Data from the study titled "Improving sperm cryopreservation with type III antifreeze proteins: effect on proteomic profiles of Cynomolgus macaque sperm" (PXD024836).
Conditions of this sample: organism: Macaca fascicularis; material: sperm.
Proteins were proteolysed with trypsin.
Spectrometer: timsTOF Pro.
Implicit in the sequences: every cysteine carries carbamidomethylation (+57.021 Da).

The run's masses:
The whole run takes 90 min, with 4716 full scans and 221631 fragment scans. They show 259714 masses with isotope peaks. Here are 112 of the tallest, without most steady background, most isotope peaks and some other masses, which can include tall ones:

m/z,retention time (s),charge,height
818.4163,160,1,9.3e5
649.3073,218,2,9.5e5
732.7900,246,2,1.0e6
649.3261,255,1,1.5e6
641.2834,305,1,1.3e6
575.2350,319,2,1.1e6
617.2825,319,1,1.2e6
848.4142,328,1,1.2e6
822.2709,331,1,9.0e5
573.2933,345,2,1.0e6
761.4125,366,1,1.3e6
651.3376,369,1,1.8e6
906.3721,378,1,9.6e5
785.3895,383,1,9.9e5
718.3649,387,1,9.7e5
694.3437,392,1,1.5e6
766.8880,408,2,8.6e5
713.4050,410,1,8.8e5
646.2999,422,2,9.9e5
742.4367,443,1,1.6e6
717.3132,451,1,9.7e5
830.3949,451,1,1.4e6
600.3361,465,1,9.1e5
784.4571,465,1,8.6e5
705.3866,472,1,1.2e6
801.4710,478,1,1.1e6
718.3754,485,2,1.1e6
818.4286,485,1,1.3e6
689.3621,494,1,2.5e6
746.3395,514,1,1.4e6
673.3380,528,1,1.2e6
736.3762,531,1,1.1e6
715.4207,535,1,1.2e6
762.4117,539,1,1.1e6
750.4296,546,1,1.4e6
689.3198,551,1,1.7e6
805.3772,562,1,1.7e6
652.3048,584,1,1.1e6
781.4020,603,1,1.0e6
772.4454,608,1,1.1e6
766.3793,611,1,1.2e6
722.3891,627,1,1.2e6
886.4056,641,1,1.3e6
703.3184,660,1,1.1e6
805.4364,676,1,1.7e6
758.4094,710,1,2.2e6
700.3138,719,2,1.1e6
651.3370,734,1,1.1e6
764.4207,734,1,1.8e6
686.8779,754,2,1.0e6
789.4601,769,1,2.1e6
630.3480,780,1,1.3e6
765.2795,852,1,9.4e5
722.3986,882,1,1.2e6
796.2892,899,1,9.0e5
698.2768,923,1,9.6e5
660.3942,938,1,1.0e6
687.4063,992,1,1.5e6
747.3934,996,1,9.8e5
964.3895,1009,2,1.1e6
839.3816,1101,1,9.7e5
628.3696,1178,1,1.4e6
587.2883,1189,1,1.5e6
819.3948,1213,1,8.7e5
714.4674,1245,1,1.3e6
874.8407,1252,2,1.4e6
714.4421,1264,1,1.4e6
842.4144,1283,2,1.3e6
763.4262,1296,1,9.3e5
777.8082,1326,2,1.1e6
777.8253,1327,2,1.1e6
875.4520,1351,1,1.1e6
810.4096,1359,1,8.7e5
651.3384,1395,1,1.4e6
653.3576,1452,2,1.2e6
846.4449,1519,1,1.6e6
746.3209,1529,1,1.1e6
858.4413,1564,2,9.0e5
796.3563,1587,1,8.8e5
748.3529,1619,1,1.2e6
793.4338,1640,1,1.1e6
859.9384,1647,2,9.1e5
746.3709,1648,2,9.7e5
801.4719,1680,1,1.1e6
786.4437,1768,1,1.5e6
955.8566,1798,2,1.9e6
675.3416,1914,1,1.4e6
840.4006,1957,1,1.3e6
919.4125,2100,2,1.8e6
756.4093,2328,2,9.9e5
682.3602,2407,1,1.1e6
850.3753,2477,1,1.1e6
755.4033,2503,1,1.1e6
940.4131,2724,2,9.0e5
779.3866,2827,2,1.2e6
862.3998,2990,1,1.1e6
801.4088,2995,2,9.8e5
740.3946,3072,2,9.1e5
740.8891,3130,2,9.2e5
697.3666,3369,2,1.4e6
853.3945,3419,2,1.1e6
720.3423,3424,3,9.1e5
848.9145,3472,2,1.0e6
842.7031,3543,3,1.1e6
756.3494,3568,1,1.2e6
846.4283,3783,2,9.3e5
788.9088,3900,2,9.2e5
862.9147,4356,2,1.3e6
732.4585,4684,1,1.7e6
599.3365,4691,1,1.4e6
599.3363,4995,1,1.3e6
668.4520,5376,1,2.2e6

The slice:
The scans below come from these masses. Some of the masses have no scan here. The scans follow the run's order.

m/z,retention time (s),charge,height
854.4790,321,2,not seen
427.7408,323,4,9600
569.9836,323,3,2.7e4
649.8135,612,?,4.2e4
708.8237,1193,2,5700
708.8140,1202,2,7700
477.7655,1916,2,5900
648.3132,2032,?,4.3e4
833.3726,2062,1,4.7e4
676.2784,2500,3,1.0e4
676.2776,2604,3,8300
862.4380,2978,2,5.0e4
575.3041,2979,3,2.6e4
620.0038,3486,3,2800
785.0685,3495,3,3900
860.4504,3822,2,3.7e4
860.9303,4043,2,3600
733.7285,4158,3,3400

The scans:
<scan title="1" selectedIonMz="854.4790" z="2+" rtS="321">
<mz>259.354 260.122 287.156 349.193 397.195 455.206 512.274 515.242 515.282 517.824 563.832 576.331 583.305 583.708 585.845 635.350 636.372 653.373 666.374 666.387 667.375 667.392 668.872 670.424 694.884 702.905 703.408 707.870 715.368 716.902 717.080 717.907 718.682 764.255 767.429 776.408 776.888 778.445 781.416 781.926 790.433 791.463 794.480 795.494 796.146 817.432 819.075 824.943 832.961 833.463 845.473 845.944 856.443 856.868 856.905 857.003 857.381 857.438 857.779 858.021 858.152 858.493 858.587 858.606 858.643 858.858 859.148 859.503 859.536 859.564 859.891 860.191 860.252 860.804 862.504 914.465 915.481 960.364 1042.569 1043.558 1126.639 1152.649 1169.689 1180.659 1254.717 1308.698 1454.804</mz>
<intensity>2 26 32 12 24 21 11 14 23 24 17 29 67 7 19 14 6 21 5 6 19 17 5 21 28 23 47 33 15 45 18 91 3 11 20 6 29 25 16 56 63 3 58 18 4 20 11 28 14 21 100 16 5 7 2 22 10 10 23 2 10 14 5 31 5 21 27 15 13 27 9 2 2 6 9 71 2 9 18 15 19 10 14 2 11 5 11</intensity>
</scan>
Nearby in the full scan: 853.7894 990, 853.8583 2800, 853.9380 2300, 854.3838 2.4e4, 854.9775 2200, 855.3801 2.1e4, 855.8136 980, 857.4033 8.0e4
Labelled peaks: 845.473 is precursor-H2O^2, 914.465 is y8, 583.305 is y5, 794.480 is b7, 716.902 is b13^2, 767.429 is y14-H2O^2, 817.432 is y7, 667.375 is b12^2, 1042.569 is y9, 781.416 is b14^2, 512.274 is y4, 1454.804 is y13, 666.387 is b6, 668.872 is y12-NH3^2
What it could be: {"RPTTPIKPPHAHVEK": "high"}

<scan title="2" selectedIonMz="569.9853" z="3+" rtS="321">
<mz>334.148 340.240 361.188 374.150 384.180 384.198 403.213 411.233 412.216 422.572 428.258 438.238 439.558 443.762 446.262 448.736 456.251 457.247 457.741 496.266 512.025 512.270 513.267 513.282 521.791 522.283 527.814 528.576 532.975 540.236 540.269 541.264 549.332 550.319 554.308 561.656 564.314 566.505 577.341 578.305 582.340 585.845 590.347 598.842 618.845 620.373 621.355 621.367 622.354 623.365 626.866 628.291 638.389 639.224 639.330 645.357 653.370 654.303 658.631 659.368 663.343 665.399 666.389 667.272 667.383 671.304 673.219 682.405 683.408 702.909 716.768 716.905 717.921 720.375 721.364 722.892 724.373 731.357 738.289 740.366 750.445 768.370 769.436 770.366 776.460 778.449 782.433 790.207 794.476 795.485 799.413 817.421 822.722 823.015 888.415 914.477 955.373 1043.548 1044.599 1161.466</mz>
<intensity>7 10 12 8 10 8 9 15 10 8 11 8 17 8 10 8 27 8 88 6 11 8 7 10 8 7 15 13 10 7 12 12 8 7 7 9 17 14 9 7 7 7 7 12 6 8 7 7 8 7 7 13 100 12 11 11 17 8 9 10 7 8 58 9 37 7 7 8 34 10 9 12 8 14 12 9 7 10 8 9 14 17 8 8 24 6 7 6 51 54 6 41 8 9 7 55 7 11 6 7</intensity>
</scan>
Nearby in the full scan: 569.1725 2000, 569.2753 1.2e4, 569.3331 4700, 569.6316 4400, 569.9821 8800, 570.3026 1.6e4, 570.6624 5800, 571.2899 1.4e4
The same neutral mass as scan 1, at another charge and at about the same time. Recurring here: scan 1's b6, b7, b12^2, b13^2, y4, y7 and y8.
Labelled peaks: 638.389 is a6, 457.741 is y8^2, 666.389 is b6, 914.477 is y8, 794.476 is b7, 817.421 is y7, 667.383 is b12^2, 456.251 is b4, 776.460 is b7-H2O, 564.314 is precursor-NH3^3, 720.375 is y6, 598.842 is b11^2, 716.905 is b13^2, 428.258 is a4, 639.330 is internal PPHAHV, 513.282 is y9-NH3^2, 446.262 is b8^2, 438.238 is b4-H2O, 521.791 is y9^2, 512.270 is y4, 448.736 is y8-H2O^2, 626.866 is y11^2, 799.413 is y7-H2O
What it could be: {"RPTTPIKPPHAHVEK": "high"}

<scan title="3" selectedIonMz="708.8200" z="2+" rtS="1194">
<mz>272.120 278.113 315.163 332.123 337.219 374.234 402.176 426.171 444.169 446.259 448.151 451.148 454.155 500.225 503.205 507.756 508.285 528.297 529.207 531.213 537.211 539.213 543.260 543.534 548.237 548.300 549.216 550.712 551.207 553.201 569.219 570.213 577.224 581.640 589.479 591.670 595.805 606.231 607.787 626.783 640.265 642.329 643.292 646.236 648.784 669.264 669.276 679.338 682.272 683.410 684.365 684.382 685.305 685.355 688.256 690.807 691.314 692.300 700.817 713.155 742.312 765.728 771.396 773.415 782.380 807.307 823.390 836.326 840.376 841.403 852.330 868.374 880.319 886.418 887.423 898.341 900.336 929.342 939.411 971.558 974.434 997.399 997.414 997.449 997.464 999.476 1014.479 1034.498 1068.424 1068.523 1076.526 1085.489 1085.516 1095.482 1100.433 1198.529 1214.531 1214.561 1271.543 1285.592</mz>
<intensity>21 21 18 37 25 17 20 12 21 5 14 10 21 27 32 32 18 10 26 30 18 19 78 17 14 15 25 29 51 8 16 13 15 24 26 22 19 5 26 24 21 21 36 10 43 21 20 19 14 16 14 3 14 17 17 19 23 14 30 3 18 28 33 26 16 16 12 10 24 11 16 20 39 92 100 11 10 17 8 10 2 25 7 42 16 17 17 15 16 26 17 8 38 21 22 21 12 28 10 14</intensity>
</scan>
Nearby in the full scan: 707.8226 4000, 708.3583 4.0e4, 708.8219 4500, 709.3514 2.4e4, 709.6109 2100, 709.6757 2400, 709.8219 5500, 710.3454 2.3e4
Labelled peaks: 887.423 is y8 isotope, 886.418 is y8, 543.260 is y10^2, 1085.516 is y10, 332.123 is b3, 643.292 is y12^2, 771.396 is y7, 531.213 is b5, 550.712 is b10^2, 1214.561 is y11, 607.787 is y11^2, 1100.433 is b10, 272.120 is internal AEA, 444.169 is internal EAQD, 1014.479 is y9, 997.464 is y9-NH3, 852.330 is b8-H2O, 684.365 is y6, 1285.592 is y12, 646.236 is b6, 446.259 is y4
What it could be: {"MAEAQDSHTEVAK": "high"}

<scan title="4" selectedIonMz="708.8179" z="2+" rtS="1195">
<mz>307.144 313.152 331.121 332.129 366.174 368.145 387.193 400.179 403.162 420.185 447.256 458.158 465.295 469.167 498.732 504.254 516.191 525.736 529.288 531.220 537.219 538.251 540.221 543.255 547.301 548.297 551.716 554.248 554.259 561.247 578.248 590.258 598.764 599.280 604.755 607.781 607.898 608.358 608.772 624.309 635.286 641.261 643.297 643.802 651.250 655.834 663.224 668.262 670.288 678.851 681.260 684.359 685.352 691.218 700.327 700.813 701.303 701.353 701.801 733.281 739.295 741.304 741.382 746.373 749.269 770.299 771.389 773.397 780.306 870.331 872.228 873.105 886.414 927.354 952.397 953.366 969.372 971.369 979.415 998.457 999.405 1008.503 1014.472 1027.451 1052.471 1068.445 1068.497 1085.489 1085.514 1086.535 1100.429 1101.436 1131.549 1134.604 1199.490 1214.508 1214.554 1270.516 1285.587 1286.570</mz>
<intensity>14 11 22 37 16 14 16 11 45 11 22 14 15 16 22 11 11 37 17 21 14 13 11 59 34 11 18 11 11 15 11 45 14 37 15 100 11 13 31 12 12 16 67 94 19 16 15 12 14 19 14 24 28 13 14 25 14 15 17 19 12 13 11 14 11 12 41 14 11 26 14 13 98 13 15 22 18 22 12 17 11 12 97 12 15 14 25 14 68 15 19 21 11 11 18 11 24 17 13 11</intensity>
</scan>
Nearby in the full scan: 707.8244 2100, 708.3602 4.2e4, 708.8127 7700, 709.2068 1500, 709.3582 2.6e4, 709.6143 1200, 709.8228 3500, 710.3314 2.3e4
The same precursor as scan 3 and at about the same time. Recurring here: scan 3's y8, y9, y10, y10^2, y11, y11^2, y12 and y12^2.
Labelled peaks: 607.781 is y11^2, 886.414 is y8, 1014.472 is y9, 643.802 is y12^2 isotope, 1085.514 is y10, 643.297 is y12^2, 543.255 is y10^2, 403.162 is b4, 771.389 is y7, 332.129 is b3, 547.301 is y5, 870.331 is b8, 1068.497 is y10-NH3, 1214.554 is y11, 684.359 is y6, 498.732 is y9-H2O^2, 331.121 is internal QDS, 953.366 is b9-H2O, 971.369 is b9, 531.220 is b5, 1101.436 is b10 isotope, 1100.429 is b10, 733.281 is b7, 1199.490 is b11, 529.288 is y5-H2O, 1270.516 is b12, 598.764 is y11-H2O^2, 1285.587 is y12, 400.179 is internal AEAQ
What it could be: {"MAEAQDSHTEVAK": "high"}

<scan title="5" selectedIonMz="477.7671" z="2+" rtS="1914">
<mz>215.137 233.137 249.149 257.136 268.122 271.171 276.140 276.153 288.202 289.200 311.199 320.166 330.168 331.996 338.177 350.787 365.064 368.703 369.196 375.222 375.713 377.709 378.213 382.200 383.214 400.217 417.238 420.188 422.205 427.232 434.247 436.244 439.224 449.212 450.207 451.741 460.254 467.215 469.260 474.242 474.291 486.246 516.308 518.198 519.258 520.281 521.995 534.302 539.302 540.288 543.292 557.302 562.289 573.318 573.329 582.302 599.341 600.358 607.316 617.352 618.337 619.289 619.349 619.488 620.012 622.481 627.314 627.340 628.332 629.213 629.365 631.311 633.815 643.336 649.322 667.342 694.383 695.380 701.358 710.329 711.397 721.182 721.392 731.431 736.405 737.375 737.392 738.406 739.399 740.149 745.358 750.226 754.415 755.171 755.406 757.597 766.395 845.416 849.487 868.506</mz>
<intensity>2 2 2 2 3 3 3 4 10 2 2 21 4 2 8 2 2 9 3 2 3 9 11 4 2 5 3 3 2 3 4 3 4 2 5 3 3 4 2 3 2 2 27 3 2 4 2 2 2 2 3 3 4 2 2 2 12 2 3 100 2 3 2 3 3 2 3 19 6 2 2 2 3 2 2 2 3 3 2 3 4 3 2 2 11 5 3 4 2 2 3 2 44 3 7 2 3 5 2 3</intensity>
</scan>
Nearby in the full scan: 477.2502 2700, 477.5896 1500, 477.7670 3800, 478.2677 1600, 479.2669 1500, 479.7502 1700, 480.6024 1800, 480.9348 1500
Labelled peaks: 617.352 is y5, 754.415 is y6, 516.308 is y4, 320.166 is b3-H2O, 599.341 is y5-H2O, 736.405 is y6-H2O, 288.202 is y2, 368.703 is y6-H2O^2, 377.709 is y6^2, 338.177 is b3, 400.217 is y3-NH3, 520.281 is b5-H2O, 434.247 is y7^2, 439.224 is b4, 737.392 is y6-NH3, 369.196 is y6-NH3^2, 417.238 is y3, 271.171 is y2-NH3, 469.260 is precursor-NH3^2, 649.322 is b6-H2O, 667.342 is b6, 849.487 is y7-H2O
What it could be: {"SLHTVELR": "high"}

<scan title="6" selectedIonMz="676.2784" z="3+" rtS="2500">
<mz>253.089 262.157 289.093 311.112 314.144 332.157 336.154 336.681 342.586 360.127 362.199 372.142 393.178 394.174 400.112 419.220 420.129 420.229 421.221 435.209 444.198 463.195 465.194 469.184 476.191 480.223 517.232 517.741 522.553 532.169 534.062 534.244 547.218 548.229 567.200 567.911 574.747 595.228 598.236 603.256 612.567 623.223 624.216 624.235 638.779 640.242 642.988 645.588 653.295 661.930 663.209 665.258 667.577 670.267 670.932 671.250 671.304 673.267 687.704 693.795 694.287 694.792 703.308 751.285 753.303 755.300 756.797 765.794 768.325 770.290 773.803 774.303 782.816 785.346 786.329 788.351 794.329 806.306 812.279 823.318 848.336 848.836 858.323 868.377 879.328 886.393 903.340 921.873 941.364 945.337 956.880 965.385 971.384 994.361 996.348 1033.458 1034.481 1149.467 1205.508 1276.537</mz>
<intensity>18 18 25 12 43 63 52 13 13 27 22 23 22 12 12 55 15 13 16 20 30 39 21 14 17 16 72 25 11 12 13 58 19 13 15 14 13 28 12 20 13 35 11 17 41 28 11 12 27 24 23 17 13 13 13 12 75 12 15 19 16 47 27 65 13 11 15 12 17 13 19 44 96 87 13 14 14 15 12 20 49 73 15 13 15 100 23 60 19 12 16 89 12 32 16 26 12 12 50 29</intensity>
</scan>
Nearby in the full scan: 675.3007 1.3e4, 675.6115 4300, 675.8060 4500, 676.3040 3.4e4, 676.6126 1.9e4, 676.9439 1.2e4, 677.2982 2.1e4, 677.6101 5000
Labelled peaks: none
What it could be: no peptide assigned

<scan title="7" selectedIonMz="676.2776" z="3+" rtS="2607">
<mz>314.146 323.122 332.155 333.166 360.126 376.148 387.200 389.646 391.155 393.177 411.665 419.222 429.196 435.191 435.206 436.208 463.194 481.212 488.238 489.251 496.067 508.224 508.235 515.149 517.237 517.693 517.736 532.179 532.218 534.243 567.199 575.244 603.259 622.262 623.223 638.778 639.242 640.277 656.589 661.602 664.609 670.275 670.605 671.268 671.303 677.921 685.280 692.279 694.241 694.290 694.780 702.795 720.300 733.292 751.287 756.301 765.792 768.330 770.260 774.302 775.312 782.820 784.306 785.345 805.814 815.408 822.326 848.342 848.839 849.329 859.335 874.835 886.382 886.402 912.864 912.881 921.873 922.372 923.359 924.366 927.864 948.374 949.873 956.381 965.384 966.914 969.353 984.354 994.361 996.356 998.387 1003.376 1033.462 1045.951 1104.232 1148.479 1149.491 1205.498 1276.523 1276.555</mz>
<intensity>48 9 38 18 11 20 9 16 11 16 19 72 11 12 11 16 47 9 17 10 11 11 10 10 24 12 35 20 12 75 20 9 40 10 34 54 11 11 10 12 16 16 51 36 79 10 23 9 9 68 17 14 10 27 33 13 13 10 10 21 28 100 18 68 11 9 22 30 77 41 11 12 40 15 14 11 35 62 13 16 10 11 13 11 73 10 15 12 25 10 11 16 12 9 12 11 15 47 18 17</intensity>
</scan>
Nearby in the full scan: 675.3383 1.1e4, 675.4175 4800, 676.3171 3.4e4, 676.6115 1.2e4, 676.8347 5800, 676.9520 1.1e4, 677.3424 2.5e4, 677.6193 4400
Labelled peaks: none
What it could be: no peptide assigned

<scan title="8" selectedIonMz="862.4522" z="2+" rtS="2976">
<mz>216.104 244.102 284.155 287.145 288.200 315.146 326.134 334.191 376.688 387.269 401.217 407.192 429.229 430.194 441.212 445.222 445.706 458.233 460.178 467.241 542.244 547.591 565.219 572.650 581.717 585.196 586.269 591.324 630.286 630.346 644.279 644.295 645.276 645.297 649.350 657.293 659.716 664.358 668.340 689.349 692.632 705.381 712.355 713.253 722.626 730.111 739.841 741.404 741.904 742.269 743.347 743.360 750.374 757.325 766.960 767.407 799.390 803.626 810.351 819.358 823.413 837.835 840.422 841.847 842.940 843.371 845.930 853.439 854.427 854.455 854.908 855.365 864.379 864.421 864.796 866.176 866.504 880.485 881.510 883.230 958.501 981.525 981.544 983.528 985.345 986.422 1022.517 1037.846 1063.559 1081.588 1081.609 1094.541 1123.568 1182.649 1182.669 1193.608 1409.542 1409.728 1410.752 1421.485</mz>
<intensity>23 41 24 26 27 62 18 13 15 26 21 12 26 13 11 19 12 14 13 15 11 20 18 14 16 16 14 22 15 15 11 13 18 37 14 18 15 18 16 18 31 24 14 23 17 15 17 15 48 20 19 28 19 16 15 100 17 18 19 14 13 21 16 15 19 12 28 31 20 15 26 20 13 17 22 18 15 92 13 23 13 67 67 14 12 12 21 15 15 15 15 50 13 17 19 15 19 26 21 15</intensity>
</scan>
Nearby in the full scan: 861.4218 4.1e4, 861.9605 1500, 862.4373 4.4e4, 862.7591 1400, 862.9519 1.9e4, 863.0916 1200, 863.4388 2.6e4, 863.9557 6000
Labelled peaks: 767.407 is y6, 880.485 is y7, 981.544 is y8, 315.146 is b3, 1094.541 is b10, 244.102 is b2, 853.439 is precursor-H2O^2, 743.360 is b7, 288.200 is y2, 287.145 is a3, 1409.728 is y12, 429.229 is internal LDTV, 387.269 is y3, 705.381 is y12^2, 591.324 is y10^2, 750.374 is y6-NH3, 630.346 is y5, 1063.559 is y9-NH3, 644.295 is b6
What it could be: {"GWALDTVTIHNEVLR": "high"}

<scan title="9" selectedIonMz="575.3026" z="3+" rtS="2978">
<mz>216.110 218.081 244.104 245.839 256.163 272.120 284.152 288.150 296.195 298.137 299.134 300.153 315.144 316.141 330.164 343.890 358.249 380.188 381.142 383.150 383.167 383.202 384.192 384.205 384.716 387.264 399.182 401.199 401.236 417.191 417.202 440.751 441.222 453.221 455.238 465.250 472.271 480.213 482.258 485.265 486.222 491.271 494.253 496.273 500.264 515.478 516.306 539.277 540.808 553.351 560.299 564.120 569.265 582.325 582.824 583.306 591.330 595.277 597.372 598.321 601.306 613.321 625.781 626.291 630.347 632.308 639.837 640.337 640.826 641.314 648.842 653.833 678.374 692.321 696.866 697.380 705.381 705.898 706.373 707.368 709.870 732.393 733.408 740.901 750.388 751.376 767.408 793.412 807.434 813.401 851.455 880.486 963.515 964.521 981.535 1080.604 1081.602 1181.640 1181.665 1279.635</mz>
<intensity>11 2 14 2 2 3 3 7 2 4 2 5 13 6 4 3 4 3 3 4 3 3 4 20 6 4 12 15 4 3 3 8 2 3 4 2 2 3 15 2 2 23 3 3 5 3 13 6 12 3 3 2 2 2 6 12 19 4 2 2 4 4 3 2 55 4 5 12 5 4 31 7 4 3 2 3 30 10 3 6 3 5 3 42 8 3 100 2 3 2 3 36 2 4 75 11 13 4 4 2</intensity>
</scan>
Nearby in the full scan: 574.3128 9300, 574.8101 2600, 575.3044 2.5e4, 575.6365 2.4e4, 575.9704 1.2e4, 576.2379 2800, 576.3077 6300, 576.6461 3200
The same neutral mass as scan 8, at another charge and at about the same time. Recurring here: scan 8's b3, y3, y5, y6, y7, y8, y10^2 and y12^2.
Labelled peaks: 767.408 is y6, 981.535 is y8, 630.347 is y5, 740.901 is y13^2, 880.486 is y7, 648.842 is y11^2, 705.381 is y12^2, 491.271 is y8^2, 384.205 is y6^2, 591.330 is y10^2, 401.199 is internal ALDT, 482.258 is y8-H2O^2, 244.104 is b2, 315.144 is b3, 1081.602 is y9 isotope, 516.306 is y4, 540.808 is y9^2, 640.337 is y11-NH3^2, 216.110 is a2, 1080.604 is y9, 750.388 is y6-NH3, 440.751 is y7^2, 582.824 is y10-NH3^2, 300.153 is internal ALD, 732.393 is y13-NH3^2, 639.837 is y11-H2O^2, 1181.665 is y10, 613.321 is y5-NH3, 387.264 is y3, 330.164 is internal LDT, 964.521 is y8-NH3, 417.191 is internal DTVT, 480.213 is internal HNEV, 626.291 is b6-H2O, 963.515 is y8-H2O, 696.866 is y12-NH3^2, 1279.635 is y11-NH3, 582.325 is y10-H2O^2
What it could be: {"GWALDTVTIHNEVLR": "high"}

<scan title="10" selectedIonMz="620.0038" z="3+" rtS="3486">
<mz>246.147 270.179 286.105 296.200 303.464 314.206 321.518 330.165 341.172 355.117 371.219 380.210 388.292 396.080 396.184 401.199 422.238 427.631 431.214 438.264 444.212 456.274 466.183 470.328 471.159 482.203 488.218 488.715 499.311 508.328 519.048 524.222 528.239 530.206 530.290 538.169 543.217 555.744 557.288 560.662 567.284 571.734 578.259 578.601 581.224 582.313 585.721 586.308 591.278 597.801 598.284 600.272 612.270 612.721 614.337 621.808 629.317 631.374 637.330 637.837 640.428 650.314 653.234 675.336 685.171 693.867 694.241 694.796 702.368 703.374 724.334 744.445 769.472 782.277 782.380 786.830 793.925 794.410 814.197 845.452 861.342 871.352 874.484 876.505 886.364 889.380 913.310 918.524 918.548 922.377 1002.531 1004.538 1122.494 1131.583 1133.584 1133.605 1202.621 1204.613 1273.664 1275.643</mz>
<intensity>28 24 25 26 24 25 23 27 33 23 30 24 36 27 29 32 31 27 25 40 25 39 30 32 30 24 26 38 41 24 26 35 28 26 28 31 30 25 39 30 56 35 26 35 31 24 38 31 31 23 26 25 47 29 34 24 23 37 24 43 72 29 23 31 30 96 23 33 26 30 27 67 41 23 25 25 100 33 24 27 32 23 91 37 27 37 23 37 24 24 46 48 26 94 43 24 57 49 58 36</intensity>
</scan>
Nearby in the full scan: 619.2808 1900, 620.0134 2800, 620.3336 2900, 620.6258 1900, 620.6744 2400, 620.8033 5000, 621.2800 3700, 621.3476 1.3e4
Labelled peaks: 793.925 is y14^2, 693.867 is y12^2, 1131.583 is y9, 744.445 is y6, 1273.664 is y11, 1202.621 is y10, 1002.531 is y8, 557.288 is y9-H2O^2, 631.374 is y5, 388.292 is y3, 614.337 is precursor-NH3^3, 637.330 is y11^2
What it could be: {"SAISLLAAEEEIN(deam)QLKK": "low", "SAISLLAAEEEINQ(deam)LKK": "low"}

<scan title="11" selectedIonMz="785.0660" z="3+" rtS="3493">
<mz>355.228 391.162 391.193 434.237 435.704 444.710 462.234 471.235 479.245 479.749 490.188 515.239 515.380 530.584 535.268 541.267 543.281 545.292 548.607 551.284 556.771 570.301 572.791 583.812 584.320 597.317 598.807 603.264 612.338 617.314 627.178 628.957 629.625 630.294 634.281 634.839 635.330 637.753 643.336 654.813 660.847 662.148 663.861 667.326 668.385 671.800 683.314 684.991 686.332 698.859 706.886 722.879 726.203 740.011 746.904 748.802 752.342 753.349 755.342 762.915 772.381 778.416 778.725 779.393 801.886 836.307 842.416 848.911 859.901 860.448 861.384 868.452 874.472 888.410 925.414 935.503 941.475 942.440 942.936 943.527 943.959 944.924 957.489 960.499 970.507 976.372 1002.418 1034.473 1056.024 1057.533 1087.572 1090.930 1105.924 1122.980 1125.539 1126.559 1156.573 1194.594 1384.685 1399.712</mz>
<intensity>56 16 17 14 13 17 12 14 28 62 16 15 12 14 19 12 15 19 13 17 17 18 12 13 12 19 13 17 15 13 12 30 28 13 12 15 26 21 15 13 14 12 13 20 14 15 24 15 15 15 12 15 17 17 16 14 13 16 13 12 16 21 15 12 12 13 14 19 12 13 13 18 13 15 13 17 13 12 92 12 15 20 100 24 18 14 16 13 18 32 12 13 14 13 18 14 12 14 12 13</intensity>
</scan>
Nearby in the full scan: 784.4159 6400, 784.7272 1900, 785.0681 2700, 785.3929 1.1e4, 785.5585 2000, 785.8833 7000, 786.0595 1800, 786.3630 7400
Labelled peaks: 957.489 is y8, 479.245 is y8^2, 545.292 is y4, 1125.539 is y10-NH3, 603.264 is b6-NH3, 490.188 is b5-NH3, 888.410 is b9, 543.281 is y9^2, 1194.594 is b12-NH3, 842.416 is y7-H2O, 860.448 is y7, 779.393 is precursor-NH3^3
What it could be: {"GNTYALQT(-h2o)GPLLGQPDSLELQR": "very low", "GNT(-h2o)YALQTGPLLGQPDSLELQR": "very low"}

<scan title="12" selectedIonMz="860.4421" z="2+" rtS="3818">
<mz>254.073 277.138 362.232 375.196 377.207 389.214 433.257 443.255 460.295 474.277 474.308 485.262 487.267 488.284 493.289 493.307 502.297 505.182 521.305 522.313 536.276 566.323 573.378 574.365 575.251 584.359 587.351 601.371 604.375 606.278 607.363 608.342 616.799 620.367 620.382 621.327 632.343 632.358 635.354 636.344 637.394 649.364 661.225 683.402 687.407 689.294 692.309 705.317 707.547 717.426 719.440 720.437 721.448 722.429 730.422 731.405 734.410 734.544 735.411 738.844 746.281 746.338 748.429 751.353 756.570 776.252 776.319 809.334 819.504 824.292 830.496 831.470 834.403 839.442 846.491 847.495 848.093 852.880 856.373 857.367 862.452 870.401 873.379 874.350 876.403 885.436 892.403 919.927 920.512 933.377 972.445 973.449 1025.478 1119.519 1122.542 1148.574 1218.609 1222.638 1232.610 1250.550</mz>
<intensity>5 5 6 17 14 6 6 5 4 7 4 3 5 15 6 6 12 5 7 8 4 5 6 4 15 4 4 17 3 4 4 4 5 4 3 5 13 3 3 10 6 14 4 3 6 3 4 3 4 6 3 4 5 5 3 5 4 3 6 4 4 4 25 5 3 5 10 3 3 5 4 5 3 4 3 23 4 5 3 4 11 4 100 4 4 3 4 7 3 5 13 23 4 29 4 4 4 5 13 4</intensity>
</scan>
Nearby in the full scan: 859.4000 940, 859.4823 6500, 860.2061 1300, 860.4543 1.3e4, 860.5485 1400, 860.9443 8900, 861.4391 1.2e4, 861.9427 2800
Labelled peaks: 873.379 is y8, 1119.519 is y10, 748.429 is b6, 847.495 is b7, 601.371 is b5, 375.196 is b3, 575.251 is y5, 488.284 is b4, 1232.610 is y11, 972.445 is y9, 502.297 is internal QFLL, 776.319 is y7, 521.305 is internal FLLF, 389.214 is internal QFL, 731.405 is b6-NH3, 616.799 is y11^2, 720.437 is a6, 819.504 is a7, 730.422 is b6-H2O, 689.294 is y6
What it could be: {"VQFLLFVPSNPNCGK": "high"}

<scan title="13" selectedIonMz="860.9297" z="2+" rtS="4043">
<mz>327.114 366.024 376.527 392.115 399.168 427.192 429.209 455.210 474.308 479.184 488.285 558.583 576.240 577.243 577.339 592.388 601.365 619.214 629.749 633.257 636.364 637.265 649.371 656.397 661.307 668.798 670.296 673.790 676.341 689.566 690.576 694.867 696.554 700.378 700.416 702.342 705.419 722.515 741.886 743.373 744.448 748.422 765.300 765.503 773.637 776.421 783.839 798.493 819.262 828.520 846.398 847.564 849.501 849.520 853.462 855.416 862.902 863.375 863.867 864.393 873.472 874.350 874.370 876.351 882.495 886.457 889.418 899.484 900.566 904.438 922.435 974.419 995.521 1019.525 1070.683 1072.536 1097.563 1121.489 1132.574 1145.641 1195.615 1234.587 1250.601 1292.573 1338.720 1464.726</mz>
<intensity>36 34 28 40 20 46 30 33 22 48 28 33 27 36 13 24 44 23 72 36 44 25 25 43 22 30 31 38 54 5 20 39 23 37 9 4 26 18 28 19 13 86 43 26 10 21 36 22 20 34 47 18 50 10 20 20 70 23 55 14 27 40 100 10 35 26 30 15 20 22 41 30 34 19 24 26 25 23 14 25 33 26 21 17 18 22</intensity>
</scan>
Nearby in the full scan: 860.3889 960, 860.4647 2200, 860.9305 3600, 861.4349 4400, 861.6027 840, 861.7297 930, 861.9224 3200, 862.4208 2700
Labelled peaks: none
What it could be: no reliable match

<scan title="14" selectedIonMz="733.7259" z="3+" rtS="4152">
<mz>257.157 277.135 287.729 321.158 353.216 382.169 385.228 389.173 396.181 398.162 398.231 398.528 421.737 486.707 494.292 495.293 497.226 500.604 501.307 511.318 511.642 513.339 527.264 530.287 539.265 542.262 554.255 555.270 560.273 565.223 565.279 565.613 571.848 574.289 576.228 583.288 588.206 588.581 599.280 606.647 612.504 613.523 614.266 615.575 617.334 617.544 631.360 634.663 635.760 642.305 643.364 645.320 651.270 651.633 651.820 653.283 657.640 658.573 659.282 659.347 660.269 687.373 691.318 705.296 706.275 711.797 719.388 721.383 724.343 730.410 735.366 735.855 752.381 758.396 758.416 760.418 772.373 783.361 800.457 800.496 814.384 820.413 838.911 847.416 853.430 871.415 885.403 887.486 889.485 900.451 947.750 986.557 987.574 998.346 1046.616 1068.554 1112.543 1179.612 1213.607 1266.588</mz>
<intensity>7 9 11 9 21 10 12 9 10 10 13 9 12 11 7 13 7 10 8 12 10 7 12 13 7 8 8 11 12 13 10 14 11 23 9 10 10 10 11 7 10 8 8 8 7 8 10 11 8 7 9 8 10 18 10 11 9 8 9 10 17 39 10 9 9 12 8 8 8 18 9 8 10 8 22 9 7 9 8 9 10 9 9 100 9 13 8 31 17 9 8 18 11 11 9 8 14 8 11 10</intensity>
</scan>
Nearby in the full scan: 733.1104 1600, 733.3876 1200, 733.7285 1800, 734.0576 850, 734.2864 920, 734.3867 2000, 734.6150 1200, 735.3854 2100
Labelled peaks: 687.373 is y6, 887.486 is y8, 574.289 is y5, 758.416 is b7, 986.557 is y9, 1213.607 is b11, 659.347 is b6, 800.457 is y7, 721.383 is y13^2
What it could be: {"AQALQFVPETQVSLLDNGLR": "fairly high"}

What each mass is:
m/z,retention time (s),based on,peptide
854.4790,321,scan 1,RPTTPIKPPHAHVEK
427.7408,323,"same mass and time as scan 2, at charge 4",RPTTPIKPPHAHVEK
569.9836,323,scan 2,RPTTPIKPPHAHVEK
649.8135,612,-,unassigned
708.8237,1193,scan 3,MAEAQDSHTEVAK
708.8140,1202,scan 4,MAEAQDSHTEVAK
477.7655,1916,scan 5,SLHTVELR
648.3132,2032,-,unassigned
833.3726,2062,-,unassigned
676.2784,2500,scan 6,unassigned
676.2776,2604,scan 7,unassigned
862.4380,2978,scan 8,GWALDTVTIHNEVLR
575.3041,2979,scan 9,GWALDTVTIHNEVLR
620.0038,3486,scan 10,SAISLLAAEEEIN(deam)QLKK (site uncertain)
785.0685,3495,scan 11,GNTYALQT(-h2o)GPLLGQPDSLELQR (only a guess)
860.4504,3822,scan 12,VQFLLFVPSNPNCGK
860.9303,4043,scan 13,unassigned
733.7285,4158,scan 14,AQALQFVPETQVSLLDNGLR